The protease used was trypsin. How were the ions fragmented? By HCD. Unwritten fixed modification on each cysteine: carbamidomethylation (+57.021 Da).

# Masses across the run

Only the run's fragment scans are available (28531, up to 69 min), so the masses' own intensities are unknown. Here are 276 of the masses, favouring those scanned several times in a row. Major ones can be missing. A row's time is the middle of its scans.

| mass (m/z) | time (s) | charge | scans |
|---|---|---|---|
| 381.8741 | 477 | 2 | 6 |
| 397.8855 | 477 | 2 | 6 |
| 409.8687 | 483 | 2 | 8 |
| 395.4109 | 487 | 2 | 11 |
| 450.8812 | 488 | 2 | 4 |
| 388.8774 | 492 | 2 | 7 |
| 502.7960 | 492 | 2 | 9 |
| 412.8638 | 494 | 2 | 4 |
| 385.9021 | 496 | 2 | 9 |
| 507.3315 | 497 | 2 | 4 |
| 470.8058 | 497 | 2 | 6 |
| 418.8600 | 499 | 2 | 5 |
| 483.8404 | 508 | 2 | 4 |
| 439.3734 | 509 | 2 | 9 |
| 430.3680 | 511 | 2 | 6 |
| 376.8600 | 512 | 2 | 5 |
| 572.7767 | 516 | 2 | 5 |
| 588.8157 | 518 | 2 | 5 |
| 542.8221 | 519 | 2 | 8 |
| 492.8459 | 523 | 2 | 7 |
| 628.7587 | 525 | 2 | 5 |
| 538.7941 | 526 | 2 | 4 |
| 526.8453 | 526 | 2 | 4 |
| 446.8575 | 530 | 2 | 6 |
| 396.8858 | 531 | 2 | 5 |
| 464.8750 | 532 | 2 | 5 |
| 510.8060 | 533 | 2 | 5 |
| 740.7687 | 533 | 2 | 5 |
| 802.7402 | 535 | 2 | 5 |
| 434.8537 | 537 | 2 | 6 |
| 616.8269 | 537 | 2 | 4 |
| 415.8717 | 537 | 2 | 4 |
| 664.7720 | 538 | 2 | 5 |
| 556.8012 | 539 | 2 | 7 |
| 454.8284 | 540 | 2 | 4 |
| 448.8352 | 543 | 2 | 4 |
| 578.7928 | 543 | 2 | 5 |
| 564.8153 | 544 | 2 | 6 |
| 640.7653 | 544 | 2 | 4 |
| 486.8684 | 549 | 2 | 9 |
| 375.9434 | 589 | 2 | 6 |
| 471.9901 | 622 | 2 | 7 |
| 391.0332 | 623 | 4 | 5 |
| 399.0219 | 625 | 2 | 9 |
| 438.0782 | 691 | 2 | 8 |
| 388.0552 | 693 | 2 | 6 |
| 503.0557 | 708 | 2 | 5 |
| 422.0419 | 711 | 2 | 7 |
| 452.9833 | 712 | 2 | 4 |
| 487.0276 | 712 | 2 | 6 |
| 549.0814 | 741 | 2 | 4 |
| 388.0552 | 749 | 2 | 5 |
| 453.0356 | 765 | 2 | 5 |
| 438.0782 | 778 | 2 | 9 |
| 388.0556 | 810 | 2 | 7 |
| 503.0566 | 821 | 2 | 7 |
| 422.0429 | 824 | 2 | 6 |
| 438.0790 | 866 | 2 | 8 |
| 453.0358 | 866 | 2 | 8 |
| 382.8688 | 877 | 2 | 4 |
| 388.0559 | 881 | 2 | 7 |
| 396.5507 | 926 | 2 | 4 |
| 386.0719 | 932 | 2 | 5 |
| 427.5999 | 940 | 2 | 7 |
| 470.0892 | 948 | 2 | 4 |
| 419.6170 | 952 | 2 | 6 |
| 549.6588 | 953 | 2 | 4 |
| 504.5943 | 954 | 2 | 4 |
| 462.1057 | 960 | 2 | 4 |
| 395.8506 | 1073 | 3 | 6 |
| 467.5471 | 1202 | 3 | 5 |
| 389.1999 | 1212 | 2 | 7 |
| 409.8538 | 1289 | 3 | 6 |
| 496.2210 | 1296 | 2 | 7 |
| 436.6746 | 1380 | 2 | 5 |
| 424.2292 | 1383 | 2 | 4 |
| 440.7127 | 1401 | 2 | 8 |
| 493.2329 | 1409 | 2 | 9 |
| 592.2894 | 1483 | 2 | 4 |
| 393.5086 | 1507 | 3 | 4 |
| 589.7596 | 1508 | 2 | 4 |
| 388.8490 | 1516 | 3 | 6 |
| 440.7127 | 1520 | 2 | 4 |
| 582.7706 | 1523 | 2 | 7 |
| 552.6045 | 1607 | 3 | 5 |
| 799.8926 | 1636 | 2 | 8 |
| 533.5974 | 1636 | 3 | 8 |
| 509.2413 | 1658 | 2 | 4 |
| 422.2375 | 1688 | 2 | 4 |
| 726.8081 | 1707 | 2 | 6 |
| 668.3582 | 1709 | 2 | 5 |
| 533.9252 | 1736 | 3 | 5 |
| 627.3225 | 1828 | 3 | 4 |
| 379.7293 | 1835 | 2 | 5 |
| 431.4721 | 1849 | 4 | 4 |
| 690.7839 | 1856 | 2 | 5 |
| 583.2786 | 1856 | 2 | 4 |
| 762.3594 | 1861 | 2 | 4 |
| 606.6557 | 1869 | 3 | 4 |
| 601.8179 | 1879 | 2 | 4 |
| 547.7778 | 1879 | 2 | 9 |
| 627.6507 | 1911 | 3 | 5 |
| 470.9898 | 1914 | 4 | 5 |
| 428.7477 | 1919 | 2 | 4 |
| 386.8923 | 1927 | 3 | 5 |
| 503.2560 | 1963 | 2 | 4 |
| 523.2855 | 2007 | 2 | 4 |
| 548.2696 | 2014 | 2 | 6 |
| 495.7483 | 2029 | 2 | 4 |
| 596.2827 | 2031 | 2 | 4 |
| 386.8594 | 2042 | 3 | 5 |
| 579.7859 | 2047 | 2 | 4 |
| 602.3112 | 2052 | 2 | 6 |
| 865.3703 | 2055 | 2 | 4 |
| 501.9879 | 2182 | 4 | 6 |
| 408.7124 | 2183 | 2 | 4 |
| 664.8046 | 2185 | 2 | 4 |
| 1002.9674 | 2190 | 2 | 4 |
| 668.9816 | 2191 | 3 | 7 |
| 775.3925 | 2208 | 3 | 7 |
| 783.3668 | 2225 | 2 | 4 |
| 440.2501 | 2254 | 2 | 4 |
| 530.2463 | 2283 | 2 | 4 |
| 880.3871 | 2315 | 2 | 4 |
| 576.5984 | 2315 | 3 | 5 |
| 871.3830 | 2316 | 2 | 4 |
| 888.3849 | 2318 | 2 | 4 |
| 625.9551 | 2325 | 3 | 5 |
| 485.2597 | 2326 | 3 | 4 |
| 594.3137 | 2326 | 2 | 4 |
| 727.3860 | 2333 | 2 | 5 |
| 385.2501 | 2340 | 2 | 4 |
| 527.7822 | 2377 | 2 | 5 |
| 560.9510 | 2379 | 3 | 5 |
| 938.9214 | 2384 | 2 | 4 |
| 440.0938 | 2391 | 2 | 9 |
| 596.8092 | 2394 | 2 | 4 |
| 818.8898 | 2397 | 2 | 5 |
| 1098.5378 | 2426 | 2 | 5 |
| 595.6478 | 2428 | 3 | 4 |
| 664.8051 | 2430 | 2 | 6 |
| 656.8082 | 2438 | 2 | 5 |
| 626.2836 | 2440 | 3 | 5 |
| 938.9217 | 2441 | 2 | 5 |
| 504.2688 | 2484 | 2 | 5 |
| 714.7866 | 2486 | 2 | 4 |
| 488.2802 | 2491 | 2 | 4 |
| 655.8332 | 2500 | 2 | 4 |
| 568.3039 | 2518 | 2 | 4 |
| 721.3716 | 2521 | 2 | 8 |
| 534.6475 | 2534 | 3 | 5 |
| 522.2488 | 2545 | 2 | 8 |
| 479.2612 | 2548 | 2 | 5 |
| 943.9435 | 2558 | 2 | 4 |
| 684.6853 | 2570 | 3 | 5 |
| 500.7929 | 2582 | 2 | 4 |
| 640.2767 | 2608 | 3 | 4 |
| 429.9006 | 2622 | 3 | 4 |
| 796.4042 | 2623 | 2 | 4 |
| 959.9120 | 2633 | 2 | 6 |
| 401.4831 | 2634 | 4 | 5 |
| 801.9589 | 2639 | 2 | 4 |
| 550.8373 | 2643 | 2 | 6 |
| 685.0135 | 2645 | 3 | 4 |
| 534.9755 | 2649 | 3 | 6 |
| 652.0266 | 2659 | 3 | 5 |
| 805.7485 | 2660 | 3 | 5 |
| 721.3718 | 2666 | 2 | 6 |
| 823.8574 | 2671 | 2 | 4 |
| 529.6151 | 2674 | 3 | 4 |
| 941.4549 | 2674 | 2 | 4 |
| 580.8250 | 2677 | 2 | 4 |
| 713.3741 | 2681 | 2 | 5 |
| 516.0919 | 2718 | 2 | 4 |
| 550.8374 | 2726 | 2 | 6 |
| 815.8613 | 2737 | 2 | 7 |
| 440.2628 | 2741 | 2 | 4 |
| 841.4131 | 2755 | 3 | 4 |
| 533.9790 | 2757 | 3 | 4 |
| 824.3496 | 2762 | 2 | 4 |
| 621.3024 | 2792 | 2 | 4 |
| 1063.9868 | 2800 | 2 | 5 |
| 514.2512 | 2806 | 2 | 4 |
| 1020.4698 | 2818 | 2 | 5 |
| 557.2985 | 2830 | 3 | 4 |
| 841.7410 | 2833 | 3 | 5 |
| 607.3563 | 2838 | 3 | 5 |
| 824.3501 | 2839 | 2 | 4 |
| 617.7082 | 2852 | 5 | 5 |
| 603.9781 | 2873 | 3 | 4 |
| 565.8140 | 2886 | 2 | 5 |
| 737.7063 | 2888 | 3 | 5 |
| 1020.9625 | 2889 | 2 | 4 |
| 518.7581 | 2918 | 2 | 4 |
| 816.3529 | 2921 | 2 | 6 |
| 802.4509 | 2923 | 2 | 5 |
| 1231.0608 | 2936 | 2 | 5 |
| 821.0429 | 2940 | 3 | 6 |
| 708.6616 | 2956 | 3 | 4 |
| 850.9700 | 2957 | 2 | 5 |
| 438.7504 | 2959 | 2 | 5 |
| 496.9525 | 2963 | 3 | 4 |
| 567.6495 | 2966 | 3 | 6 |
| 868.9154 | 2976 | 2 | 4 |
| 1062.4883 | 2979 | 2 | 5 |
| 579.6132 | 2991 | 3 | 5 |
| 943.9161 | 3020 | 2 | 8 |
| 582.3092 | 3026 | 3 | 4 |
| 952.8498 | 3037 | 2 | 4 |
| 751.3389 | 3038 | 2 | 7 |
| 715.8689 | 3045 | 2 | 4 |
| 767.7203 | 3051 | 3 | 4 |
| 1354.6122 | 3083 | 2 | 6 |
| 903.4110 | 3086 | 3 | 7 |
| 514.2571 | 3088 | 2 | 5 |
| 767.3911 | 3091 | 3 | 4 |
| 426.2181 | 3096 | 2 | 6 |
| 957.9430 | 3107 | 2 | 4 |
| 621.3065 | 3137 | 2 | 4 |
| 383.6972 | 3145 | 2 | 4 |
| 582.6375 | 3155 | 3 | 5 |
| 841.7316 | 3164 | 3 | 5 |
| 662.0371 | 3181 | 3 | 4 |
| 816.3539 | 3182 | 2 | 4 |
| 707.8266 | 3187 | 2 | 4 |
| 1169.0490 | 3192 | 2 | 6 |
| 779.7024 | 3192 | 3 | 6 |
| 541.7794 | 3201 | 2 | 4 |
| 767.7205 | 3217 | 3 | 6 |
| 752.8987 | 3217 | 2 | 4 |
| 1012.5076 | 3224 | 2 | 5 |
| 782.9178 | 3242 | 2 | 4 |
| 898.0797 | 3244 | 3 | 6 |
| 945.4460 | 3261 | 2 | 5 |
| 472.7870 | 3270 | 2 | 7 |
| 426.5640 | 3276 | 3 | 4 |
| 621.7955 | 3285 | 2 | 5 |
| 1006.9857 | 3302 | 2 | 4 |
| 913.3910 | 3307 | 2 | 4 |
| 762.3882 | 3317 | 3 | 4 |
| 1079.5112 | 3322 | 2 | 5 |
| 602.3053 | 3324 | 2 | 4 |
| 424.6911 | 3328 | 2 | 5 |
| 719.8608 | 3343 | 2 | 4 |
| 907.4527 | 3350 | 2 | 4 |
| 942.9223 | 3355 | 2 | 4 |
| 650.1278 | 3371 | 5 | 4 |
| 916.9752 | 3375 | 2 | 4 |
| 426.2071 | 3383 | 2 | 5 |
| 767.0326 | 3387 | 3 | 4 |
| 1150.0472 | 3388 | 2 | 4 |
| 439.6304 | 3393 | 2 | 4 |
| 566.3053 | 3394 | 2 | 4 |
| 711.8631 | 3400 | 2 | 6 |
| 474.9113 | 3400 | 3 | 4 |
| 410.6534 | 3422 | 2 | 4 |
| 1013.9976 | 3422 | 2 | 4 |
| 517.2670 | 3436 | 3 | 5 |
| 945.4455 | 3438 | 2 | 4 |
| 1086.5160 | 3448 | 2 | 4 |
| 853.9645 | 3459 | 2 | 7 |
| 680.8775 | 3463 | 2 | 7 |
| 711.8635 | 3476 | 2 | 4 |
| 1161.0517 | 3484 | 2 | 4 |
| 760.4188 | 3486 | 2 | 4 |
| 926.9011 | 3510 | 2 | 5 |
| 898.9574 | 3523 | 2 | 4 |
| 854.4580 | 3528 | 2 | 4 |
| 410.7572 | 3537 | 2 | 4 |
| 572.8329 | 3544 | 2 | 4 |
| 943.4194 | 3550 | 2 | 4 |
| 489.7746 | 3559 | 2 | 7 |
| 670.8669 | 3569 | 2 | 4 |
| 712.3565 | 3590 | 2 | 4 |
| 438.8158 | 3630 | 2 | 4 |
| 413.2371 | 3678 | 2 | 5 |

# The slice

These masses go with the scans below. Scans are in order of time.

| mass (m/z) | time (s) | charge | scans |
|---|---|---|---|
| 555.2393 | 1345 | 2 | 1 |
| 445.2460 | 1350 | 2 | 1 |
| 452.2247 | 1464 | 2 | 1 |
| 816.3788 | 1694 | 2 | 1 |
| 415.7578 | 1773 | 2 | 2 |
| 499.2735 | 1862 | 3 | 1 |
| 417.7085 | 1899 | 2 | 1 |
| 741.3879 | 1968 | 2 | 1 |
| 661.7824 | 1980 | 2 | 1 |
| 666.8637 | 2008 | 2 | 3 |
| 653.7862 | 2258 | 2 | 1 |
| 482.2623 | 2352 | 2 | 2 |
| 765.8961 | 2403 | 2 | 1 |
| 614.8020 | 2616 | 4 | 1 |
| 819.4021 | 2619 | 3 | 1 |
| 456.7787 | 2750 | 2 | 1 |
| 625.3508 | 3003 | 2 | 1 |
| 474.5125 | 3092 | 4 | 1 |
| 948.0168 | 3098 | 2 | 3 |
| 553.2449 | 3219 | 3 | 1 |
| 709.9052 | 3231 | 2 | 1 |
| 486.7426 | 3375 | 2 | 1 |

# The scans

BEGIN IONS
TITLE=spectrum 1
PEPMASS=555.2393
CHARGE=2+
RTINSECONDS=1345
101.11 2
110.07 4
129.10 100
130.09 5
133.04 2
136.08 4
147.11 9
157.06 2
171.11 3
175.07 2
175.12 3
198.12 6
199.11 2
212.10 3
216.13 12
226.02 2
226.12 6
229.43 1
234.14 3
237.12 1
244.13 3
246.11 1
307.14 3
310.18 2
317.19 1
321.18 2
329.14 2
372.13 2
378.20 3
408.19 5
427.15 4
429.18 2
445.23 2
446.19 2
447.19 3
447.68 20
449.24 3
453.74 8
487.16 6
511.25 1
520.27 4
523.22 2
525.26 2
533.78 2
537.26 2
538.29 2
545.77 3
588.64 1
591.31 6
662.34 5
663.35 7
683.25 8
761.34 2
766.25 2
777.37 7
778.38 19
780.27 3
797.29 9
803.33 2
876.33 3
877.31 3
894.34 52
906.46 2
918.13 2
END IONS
Peptide: SKPNCDTCK
ID confidence: 0.99
Peaks accounted for: 147.11: y1; 307.14: y2; 408.19: y3; 523.22: y4; 683.25: y5; 797.29: y6; 894.34: y7; 447.68: y7²⁺; 216.13: b2; 803.33: b7; 129.10: y1-H2O; 130.09: y1-NH3; 780.27: y6-NH3; 876.33: y7-H2O; 877.31: y7-NH3; 198.12: b2-H2O; 199.11: b2-NH3; 372.13: int. PNC; 487.16: int. PNCD; 101.11: K immonium; 133.04: C(cam) immonium

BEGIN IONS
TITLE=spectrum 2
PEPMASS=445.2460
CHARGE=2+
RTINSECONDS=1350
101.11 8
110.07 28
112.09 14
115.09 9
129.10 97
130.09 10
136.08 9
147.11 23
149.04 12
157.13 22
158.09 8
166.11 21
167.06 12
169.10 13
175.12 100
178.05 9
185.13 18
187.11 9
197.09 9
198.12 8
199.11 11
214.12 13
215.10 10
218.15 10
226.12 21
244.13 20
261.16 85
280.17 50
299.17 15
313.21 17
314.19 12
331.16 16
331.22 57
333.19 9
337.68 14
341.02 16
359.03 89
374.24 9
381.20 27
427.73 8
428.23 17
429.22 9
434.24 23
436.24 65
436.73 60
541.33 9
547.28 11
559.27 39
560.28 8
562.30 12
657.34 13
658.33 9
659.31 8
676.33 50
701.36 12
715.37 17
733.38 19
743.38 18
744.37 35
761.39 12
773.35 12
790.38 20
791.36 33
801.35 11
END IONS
Peptide: KSDIDRR
ID confidence: 0.80
Peaks accounted for: 175.12: y1; 331.22: y2; 280.17: y4²⁺; 337.68: y5²⁺; 761.39: y6; 381.20: y6²⁺; 331.16: b3; 559.27: b5; 715.37: b6; 158.09: y1-NH3; 313.21: y2-H2O; 314.19: y2-NH3; 429.22: y3-NH3; 657.34: y5-NH3; 743.38: y6-H2O; 744.37: y6-NH3; 198.12: b2-H2O; 199.11: b2-NH3; 101.11: a1; 436.24: precursor-H2O²⁺; 436.73: precursor-NH3²⁺; 112.09: R-NH3 immonium

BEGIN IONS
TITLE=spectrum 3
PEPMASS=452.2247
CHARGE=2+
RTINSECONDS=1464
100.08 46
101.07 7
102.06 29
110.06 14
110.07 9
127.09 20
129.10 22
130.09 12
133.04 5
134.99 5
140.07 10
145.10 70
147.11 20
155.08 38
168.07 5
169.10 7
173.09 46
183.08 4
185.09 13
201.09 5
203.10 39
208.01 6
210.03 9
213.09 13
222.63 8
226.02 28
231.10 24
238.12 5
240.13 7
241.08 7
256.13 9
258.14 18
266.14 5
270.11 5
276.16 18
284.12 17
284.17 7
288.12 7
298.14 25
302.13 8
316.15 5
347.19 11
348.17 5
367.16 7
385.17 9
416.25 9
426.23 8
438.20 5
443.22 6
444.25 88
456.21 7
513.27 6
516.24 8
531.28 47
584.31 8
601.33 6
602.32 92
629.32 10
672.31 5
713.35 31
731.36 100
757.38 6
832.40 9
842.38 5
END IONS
Peptide: ATEASPAEK
ID confidence: 0.99
Peaks accounted for: 147.11: y1; 276.16: y2; 347.19: y3; 444.25: y4; 222.63: y4²⁺; 531.28: y5; 266.14: y5²⁺; 602.32: y6; 731.36: y7; 173.09: b2; 302.13: b3; 129.10: y1-H2O; 130.09: y1-NH3; 258.14: y2-H2O; 426.23: y4-H2O; 513.27: y5-H2O; 584.31: y6-H2O; 713.35: y7-H2O; 155.08: b2-H2O; 284.12: b3-H2O; 145.10: a2; 443.22: precursor-H2O²⁺; 169.10: int. PA; 183.08: int. EA-H2O; 185.09: int. SP; 201.09: int. EA; 203.10: int. TE-CO; 213.09: int. TE-H2O; 231.10: int. TE; 238.12: int. ASP-H2O; 256.13: int. ASP; 270.11: int. EAS-H2O; 288.12: int. EAS; 298.14: int. PAE; 385.17: int. EASP; 102.06: E immonium

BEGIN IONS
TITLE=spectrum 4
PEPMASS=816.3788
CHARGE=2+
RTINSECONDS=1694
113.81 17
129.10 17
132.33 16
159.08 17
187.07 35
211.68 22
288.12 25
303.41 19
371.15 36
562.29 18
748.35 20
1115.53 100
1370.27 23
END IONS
Peptide: DATTQPAAQADAN[Deamidated]GTAK
ID confidence: 0.80
Peaks accounted for: 562.29: y6; 748.35: y8; 1115.53: y12; 187.07: b2; 288.12: b3; 129.10: y1-H2O; 371.15: b4-H2O; 159.08: a2

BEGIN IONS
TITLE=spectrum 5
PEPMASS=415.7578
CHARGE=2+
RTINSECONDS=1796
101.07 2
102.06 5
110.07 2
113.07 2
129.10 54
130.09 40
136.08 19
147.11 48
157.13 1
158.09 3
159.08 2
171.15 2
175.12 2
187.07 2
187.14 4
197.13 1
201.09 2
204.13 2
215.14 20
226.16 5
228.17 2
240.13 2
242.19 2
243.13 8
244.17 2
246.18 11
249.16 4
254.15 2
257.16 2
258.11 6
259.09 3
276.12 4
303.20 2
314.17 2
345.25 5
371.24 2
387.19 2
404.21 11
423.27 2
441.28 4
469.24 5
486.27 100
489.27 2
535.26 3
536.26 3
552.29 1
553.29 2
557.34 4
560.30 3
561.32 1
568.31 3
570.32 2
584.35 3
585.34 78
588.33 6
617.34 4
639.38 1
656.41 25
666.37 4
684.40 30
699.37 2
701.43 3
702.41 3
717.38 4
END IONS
Peptide: RLTDVVK
ID confidence: 0.99
Peaks accounted for: 147.11: y1; 246.18: y2; 345.25: y3; 561.32: y5; 371.24: b3; 486.27: b4; 585.34: b5; 684.40: b6; 129.10: y1-H2O; 130.09: y1-NH3; 228.17: y2-H2O; 469.24: b4-NH3; 568.31: b5-NH3; 557.34: a5; 656.41: a6; 187.14: int. LT-CO; 197.13: int. LT-H2O; 215.14: int. LT; 314.17: int. DVV

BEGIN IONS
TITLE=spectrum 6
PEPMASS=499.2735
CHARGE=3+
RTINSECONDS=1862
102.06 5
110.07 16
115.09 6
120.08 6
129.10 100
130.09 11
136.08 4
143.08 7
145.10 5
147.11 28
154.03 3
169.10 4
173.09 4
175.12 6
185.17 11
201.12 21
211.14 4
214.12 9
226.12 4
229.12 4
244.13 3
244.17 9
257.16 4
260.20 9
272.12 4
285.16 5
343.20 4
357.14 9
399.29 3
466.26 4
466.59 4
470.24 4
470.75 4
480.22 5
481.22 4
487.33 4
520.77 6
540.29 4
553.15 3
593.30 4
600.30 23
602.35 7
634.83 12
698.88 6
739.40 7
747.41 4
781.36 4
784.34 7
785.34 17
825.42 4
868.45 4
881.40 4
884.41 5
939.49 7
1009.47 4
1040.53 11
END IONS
Peptide: VKDITAEHDVQIK
ID confidence: 0.99
Peaks accounted for: 147.11: y1; 260.20: y2; 487.33: y4; 244.17: y4²⁺; 602.35: y5; 739.40: y6; 868.45: y7; 939.49: y8; 1040.53: y9; 520.77: y9²⁺; 634.83: y11²⁺; 698.88: y12²⁺; 129.10: y1-H2O; 130.09: y1-NH3; 211.14: b2-NH3; 480.22: int. HDVQ; 102.06: E immonium; 110.07: H immonium

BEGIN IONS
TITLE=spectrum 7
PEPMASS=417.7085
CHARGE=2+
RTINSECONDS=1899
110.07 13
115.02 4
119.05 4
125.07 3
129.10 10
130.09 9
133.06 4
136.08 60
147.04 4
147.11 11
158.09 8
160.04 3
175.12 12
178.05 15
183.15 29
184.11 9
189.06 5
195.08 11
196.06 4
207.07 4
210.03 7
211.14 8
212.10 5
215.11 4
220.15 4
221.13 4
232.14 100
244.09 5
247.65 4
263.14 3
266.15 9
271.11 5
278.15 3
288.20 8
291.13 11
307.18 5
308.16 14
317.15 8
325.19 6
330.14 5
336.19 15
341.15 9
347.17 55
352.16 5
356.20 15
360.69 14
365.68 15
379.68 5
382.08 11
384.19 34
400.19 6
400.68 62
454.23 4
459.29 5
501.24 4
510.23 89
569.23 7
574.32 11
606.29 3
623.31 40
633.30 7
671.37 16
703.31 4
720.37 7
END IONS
Peptide: NPIYDGR
ID confidence: 0.99
Peaks accounted for: 175.12: y1; 232.14: y2; 347.17: y3; 510.23: y4; 623.31: y5; 720.37: y6; 360.69: y6²⁺; 212.10: b2; 325.19: b3; 158.09: y1-NH3; 215.11: y2-NH3; 330.14: y3-NH3; 606.29: y5-NH3; 195.08: b2-NH3; 307.18: b3-H2O; 308.16: b3-NH3; 184.11: a2; 183.15: int. PI-CO; 211.14: int. PI; 136.08: Y immonium

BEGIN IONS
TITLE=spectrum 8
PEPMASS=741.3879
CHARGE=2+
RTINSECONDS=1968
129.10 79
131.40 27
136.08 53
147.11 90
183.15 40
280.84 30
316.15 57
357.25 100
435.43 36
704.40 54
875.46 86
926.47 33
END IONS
Peptide: VTDYKGNPSYPIK
ID confidence: 0.90
Peaks accounted for: 147.11: y1; 357.25: y3; 704.40: y6; 875.46: y8; 316.15: b3; 129.10: y1-H2O; 136.08: Y immonium

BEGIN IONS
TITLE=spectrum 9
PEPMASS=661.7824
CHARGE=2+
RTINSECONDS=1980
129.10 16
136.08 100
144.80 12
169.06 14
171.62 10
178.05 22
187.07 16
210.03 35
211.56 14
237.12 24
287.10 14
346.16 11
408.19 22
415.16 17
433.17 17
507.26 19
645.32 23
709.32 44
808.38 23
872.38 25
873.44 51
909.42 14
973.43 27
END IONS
Peptide: EGYTYSDVNM[Oxidation]K
ID confidence: 0.99
Peaks accounted for: 408.19: y3; 507.26: y4; 709.32: y6; 872.38: y7; 973.43: y8; 187.07: b2; 129.10: y1-H2O; 645.32: y6-CH4SO; 346.16: y6-H2O²⁺; 808.38: y7-CH4SO; 169.06: b2-H2O; 433.17: b4-H2O; 136.08: Y immonium

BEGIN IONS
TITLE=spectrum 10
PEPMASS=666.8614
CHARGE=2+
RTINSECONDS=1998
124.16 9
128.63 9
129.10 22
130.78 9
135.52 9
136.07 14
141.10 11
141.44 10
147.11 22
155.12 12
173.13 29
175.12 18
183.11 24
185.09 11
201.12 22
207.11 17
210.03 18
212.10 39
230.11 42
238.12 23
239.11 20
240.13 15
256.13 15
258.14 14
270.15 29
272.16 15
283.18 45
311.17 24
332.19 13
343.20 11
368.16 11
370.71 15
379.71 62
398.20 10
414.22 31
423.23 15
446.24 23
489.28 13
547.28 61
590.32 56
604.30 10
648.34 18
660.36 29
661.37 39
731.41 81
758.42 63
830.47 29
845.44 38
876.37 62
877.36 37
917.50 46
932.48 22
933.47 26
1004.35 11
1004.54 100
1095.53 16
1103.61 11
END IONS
Peptide: AGTVSSVAITNGQK
ID confidence: 0.99
Peaks accounted for: 147.11: y1; 332.19: y3; 446.24: y4; 547.28: y5; 660.36: y6; 731.41: y7; 830.47: y8; 917.50: y9; 1004.54: y10; 1103.61: y11; 230.11: b3; 129.10: y1-H2O; 258.14: y2-NH3; 212.10: b3-H2O; 311.17: b4-H2O; 398.20: b5-H2O

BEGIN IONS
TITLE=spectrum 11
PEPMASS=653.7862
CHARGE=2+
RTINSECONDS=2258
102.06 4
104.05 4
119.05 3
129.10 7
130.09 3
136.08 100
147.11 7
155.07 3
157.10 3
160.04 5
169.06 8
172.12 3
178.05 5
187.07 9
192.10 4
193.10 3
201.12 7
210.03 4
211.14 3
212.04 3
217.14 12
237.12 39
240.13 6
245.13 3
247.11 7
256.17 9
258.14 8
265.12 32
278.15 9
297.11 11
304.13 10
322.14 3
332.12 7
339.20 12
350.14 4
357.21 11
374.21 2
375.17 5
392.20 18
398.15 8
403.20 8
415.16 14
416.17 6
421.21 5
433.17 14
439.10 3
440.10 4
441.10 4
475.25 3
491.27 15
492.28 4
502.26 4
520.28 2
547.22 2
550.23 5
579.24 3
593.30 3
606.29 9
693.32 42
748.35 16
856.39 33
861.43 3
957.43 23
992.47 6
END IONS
Compared with scan 9, this peptide measures about 15.99 Da lighter. Shared peaks include scan 9's b2. Shifted by that mass: that scan's y3 to 392.20, y4 to 491.27, y6 to 693.32, y7 to 856.39, y8 to 957.43.
Peptide: EGYTYSDVNMK
ID confidence: 0.99
Peaks accounted for: 147.11: y1; 278.15: y2; 392.20: y3; 491.27: y4; 606.29: y5; 693.32: y6; 856.39: y7; 957.43: y8; 187.07: b2; 350.14: b3; 129.10: y1-H2O; 130.09: y1-NH3; 375.17: y3-NH3; 169.06: b2-H2O; 332.12: b3-H2O; 433.17: b4-H2O; 102.06: a1; 322.14: a3; 237.12: int. YT-CO; 247.11: int. YT-H2O; 265.12: int. YT; 104.05: M immonium; 136.08: Y immonium

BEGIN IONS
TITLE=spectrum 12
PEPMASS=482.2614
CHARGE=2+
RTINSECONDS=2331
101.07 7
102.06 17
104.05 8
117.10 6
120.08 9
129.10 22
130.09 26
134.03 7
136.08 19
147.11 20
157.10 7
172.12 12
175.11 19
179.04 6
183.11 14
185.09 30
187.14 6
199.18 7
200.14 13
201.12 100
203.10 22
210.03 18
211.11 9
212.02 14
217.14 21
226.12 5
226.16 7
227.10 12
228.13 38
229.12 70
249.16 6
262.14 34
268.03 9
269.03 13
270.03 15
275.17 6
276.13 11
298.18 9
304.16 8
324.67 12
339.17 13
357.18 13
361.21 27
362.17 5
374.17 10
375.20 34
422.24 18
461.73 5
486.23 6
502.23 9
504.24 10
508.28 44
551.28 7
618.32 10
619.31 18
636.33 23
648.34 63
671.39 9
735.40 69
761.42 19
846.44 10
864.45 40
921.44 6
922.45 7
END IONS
Peptide: VEVQFVDK
ID confidence: 0.99
Peaks accounted for: 147.11: y1; 262.14: y2; 361.21: y3; 508.28: y4; 636.33: y5; 735.40: y6; 864.45: y7; 229.12: b2; 129.10: y1-H2O; 130.09: y1-NH3; 618.32: y5-H2O; 619.31: y5-NH3; 846.44: y7-H2O; 211.11: b2-H2O; 201.12: a2; 200.14: int. VQ-CO; 228.13: int. VQ; 276.13: int. QF; 339.17: int. EVQ-H2O; 357.18: int. EVQ; 362.17: int. FVD; 375.20: int. VQF; 504.24: int. EVQF; 101.07: Q immonium; 102.06: E immonium; 120.08: F immonium

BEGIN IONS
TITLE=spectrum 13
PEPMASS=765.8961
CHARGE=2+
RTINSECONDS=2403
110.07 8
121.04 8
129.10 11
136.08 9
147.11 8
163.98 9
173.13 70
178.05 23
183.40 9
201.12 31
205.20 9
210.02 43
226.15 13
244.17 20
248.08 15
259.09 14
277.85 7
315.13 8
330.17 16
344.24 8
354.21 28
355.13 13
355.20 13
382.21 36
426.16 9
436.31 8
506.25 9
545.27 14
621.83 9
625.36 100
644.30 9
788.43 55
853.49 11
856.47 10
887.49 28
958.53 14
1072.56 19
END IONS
Peptide: SIEENAVYPGVQPK
ID confidence: 0.99
Peaks accounted for: 147.11: y1; 244.17: y2; 625.36: y6; 788.43: y7; 887.49: y8; 958.53: y9; 201.12: b2; 330.17: b3; 129.10: y1-H2O; 226.15: y2-H2O; 354.21: y3-H2O; 355.20: y3-NH3; 173.13: a2; 259.09: int. EE; 315.13: int. ENA; 382.21: int. PGVQ; 136.08: Y immonium

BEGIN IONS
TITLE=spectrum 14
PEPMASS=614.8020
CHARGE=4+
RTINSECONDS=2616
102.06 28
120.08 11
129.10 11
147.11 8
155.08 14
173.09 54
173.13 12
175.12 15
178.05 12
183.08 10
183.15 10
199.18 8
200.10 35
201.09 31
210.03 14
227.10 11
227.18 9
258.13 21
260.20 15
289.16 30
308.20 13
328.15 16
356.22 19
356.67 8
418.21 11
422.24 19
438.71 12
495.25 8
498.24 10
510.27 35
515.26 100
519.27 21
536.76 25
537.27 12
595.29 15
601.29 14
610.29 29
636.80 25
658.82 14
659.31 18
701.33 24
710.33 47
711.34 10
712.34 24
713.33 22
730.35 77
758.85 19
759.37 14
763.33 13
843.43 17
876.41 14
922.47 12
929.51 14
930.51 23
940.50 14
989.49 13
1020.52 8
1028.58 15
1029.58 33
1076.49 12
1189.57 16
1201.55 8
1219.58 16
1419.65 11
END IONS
Peptide: AEPEDHHFLLTEPPLNTPENR
ID confidence: 0.99
Peaks accounted for: 175.12: y1; 289.16: y2; 418.21: y3; 515.26: y4; 258.13: y4²⁺; 730.35: y6; 843.43: y7; 940.50: y8; 519.27: y9²⁺; 201.09: b2; 1076.49: b9; 1189.57: b10; 595.29: b10²⁺; 1419.65: b12; 710.33: b12²⁺; 758.85: b13²⁺; 498.24: y4-NH3; 712.34: y6-H2O; 713.33: y6-NH3; 356.67: y6-H2O²⁺; 922.47: y8-H2O; 1020.52: y9-NH3; 510.27: y9-H2O²⁺; 183.08: b2-H2O; 636.80: b11-H2O²⁺; 701.33: b12-H2O²⁺; 173.09: a2; 199.18: int. LL-CO; 227.10: int. EP; 227.18: int. LL; 308.20: int. PPL; 328.15: int. TEP; 422.24: int. PPLN; 102.06: E immonium; 120.08: F immonium

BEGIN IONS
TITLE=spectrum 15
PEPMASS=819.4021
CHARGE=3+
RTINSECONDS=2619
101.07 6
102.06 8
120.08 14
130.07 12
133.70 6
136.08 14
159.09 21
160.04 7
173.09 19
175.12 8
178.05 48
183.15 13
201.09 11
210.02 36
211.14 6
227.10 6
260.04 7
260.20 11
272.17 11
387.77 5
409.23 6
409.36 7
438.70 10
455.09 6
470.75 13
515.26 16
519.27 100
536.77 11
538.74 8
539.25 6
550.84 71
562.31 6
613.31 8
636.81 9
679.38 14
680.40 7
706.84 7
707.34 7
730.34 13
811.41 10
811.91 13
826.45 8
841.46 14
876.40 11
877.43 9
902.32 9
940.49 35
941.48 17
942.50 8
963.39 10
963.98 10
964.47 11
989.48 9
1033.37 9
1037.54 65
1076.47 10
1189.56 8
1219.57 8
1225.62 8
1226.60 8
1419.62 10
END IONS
The same neutral mass as scan 14, at another charge and at about the same time. The peaks in common include that scan's b2, b9, b10, y1, y4, y6, y8 and y9²⁺.
Peptide: AEPEDHHFLLTEPPLNTPENR
ID confidence: 0.90
Peaks accounted for: 175.12: y1; 515.26: y4; 730.34: y6; 940.49: y8; 470.75: y8²⁺; 1037.54: y9; 519.27: y9²⁺; 201.09: b2; 963.39: b8; 1076.47: b9; 538.74: b9²⁺; 1189.56: b10; 636.81: b11-H2O²⁺; 173.09: a2; 102.06: E immonium; 120.08: F immonium

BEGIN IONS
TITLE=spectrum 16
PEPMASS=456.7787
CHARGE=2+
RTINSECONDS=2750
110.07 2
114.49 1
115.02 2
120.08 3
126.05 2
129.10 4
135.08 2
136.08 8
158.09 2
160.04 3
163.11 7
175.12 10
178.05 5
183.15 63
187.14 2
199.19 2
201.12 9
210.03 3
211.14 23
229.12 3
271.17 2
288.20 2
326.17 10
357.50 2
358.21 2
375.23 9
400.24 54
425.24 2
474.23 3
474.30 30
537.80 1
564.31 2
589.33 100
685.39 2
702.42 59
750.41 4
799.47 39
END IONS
Peptide: IPIDVSLR
ID confidence: 0.99
Peaks accounted for: 175.12: y1; 288.20: y2; 375.23: y3; 474.30: y4; 589.33: y5; 702.42: y6; 799.47: y7; 400.24: y7²⁺; 211.14: b2; 158.09: y1-NH3; 271.17: y2-NH3; 358.21: y3-NH3; 685.39: y6-NH3; 183.15: a2; 201.12: int. SL; 229.12: int. ID; 326.17: int. PID; 425.24: int. PIDV

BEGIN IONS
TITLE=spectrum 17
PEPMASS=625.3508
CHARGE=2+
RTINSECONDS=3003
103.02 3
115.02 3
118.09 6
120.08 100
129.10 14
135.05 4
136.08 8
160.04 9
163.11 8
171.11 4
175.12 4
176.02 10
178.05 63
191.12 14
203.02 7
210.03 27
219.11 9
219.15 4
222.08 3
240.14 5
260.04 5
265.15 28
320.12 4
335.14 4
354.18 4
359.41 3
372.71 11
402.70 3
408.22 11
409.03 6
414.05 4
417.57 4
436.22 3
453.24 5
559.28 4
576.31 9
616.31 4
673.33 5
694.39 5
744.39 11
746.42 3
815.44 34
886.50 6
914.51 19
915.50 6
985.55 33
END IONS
Peptide: KIGYNPAAVAFV
ID confidence: 0.99
Peaks accounted for: 118.09: y1; 265.15: y2; 576.31: b5; 372.71: b7²⁺; 815.44: b8; 408.22: b8²⁺; 914.51: b9; 985.55: b10; 559.28: b5-NH3; 171.11: int. IG; 191.12: int. AF-CO; 219.11: int. AF; 240.14: int. PAA; 335.14: int. GYN; 354.18: int. NPAA; 120.08: F immonium; 136.08: Y immonium

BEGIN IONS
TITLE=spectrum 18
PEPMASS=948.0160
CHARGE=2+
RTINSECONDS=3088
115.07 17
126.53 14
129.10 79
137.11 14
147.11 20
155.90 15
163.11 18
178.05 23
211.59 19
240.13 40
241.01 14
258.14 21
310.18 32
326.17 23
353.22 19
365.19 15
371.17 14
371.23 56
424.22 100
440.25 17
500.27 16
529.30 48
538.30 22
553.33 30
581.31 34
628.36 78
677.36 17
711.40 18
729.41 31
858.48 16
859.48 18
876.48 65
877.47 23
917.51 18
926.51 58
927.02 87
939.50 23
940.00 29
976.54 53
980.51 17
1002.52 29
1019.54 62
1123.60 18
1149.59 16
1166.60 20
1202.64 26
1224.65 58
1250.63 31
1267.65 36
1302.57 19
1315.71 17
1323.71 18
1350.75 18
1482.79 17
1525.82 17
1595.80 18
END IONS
Peptide: KELSAVTFPDIIR[Deamidated]NYK
ID confidence: 0.90
Peaks accounted for: 147.11: y1; 310.18: y2; 424.22: y3; 581.31: y4; 1019.54: y8; 1166.60: y9; 1267.65: y10; 258.14: b2; 371.23: b3; 529.30: b5; 628.36: b6; 729.41: b7; 876.48: b8; 129.10: y1-H2O; 677.36: y5-NH3; 1002.52: y8-NH3; 1149.59: y9-NH3; 1250.63: y10-NH3; 240.13: b2-H2O; 353.22: b3-H2O; 440.25: b4-H2O; 711.40: b7-H2O; 858.48: b8-H2O; 939.50: precursor-NH3²⁺; 326.17: int. PDI; 940.00: precursor-NH3²⁺ M+1

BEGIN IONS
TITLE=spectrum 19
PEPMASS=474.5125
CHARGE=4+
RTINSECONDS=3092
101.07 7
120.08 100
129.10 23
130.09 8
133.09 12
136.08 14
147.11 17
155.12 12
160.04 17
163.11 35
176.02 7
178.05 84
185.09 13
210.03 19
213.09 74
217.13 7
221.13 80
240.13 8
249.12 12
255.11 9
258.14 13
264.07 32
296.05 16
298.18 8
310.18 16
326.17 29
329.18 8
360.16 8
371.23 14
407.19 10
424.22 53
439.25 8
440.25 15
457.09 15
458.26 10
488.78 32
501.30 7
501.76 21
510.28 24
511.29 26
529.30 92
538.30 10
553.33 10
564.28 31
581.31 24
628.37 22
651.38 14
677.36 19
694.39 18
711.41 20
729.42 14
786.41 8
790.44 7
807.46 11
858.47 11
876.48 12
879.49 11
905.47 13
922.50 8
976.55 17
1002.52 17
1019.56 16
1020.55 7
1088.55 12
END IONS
Same neutral mass as scan 18, in a different charge state and at about the same time. The peaks in common include scan 18's b6, b7, b8, y1, y2, y3, y4 and y8.
Peptide: KELSAVTFPDIIR[Deamidated]NYK
ID confidence: 0.90
Peaks accounted for: 147.11: y1; 310.18: y2; 424.22: y3; 581.31: y4; 694.39: y5; 807.46: y6; 922.50: y7; 1019.56: y8; 510.28: y8²⁺; 258.14: b2; 371.23: b3; 458.26: b4; 529.30: b5; 628.37: b6; 729.42: b7; 876.48: b8; 1088.55: b10; 129.10: y1-H2O; 130.09: y1-NH3; 407.19: y3-NH3; 564.28: y4-NH3; 677.36: y5-NH3; 790.44: y6-NH3; 905.47: y7-NH3; 1002.52: y8-NH3; 501.76: y8-NH3²⁺; 240.13: b2-H2O; 440.25: b4-H2O; 511.29: b5-H2O; 711.41: b7-H2O; 858.47: b8-H2O; 501.30: a5; 185.09: int. PD-CO; 213.09: int. PD; 221.13: int. TF-CO; 249.12: int. TF; 326.17: int. PDI; 360.16: int. FPD; 439.25: int. PDII; 120.08: F immonium; 136.08: Y immonium

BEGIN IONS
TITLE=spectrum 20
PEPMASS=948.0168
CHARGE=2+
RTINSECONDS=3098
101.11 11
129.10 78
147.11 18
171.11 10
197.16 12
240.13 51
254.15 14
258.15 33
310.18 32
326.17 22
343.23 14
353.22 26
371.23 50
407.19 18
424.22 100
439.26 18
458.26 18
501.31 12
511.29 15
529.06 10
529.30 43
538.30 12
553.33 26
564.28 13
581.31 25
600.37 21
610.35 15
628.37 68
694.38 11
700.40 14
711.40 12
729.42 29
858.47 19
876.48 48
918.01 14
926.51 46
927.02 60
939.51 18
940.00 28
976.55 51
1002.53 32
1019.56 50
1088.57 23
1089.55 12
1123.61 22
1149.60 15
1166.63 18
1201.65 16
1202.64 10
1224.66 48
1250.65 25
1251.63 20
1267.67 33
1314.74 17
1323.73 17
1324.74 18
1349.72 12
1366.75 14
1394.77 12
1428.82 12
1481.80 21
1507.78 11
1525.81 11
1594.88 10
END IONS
The same precursor as scan 18 and at about the same time. Shared peaks include that scan's b8, y1, y2, y3, y4, y8, y9 and y10.
Peptide: KELSAVTFPDIIR[Deamidated]NYK
ID confidence: 0.90
Peaks accounted for: 147.11: y1; 310.18: y2; 424.22: y3; 581.31: y4; 694.38: y5; 1019.56: y8; 1166.63: y9; 1267.67: y10; 1366.75: y11; 258.15: b2; 371.23: b3; 458.26: b4; 529.30: b5; 628.37: b6; 729.42: b7; 876.48: b8; 1088.57: b10; 1201.65: b11; 1314.74: b12; 129.10: y1-H2O; 407.19: y3-NH3; 564.28: y4-NH3; 1002.53: y8-NH3; 1149.60: y9-NH3; 1250.65: y10-NH3; 1349.72: y11-NH3; 1507.78: y13-NH3; 240.13: b2-H2O; 353.22: b3-H2O; 511.29: b5-H2O; 610.35: b6-H2O; 711.40: b7-H2O; 858.47: b8-H2O; 101.11: a1; 343.23: a3; 501.31: a5; 600.37: a6; 939.51: precursor-NH3²⁺; 171.11: int. AV; 326.17: int. PDI; 439.26: int. PDII; 940.00: precursor-NH3²⁺ M+1

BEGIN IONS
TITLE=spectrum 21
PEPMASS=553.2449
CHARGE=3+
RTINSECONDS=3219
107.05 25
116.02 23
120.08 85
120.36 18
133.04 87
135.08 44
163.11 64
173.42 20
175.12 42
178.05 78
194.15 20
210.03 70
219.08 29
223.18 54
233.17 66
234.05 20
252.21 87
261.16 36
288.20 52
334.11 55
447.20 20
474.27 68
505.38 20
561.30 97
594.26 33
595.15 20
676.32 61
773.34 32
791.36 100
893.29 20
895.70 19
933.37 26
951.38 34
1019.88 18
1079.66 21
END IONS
Peptide: LFSMDLCDDSGEIR
ID confidence: 0.99
Peaks accounted for: 175.12: y1; 288.20: y2; 474.27: y4; 561.30: y5; 676.32: y6; 791.36: y7; 951.38: y8; 261.16: b2; 594.26: b5; 773.34: y7-H2O; 933.37: y8-H2O; 233.17: a2; 219.08: int. SM; 334.11: int. SMD; 120.08: F immonium; 133.04: C(cam) immonium

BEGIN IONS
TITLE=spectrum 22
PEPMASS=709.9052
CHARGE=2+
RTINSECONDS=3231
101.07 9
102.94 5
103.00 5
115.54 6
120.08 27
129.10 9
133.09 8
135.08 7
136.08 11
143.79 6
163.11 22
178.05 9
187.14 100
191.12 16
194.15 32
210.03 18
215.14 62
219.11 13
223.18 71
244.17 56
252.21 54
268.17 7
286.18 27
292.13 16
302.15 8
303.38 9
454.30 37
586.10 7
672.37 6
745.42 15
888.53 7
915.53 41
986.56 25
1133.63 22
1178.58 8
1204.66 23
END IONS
Peptide: TLAFAGLYQPIPK
ID confidence: 0.99
Peaks accounted for: 244.17: y2; 454.30: y4; 745.42: y6; 915.53: y8; 986.56: y9; 1133.63: y10; 1204.66: y11; 215.14: b2; 286.18: b3; 129.10: y1-H2O; 268.17: b3-H2O; 187.14: a2; 191.12: int. AF-CO; 219.11: int. AF; 292.13: int. YQ; 101.07: Q immonium; 120.08: F immonium; 136.08: Y immonium

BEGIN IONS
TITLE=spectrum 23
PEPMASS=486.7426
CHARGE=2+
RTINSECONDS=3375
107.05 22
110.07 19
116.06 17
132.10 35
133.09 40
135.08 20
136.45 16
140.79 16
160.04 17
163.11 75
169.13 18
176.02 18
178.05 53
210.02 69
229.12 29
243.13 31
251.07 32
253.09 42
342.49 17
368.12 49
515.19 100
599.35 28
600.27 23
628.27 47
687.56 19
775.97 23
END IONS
Peptide: DHDFIVNL
ID confidence: 0.98
Peaks accounted for: 132.10: y1; 253.09: b2; 368.12: b3; 515.19: b4; 628.27: b5; 229.12: y2-NH3; 110.07: H immonium

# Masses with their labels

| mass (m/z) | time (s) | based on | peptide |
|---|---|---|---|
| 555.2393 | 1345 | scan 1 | SKPNCDTCK |
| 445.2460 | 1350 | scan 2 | KSDIDRR (uncertain) |
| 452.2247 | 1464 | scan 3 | ATEASPAEK |
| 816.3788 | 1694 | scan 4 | DATTQPAAQADAN[Deamidated]GTAK (uncertain) |
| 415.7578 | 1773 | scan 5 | RLTDVVK |
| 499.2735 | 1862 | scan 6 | VKDITAEHDVQIK |
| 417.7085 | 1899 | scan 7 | NPIYDGR |
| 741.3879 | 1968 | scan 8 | VTDYKGNPSYPIK |
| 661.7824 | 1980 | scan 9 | EGYTYSDVNM[Oxidation]K |
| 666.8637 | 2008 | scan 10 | AGTVSSVAITNGQK |
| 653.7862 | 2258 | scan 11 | EGYTYSDVNMK |
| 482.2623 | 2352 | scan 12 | VEVQFVDK |
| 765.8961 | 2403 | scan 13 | SIEENAVYPGVQPK |
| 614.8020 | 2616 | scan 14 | AEPEDHHFLLTEPPLNTPENR |
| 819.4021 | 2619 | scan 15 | AEPEDHHFLLTEPPLNTPENR |
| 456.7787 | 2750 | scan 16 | IPIDVSLR |
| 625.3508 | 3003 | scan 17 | KIGYNPAAVAFV |
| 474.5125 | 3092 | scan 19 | KELSAVTFPDIIR[Deamidated]NYK |
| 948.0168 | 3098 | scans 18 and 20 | KELSAVTFPDIIR[Deamidated]NYK |
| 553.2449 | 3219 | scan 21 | LFSMDLCDDSGEIR |
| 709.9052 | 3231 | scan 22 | TLAFAGLYQPIPK |
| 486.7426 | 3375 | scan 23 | DHDFIVNL |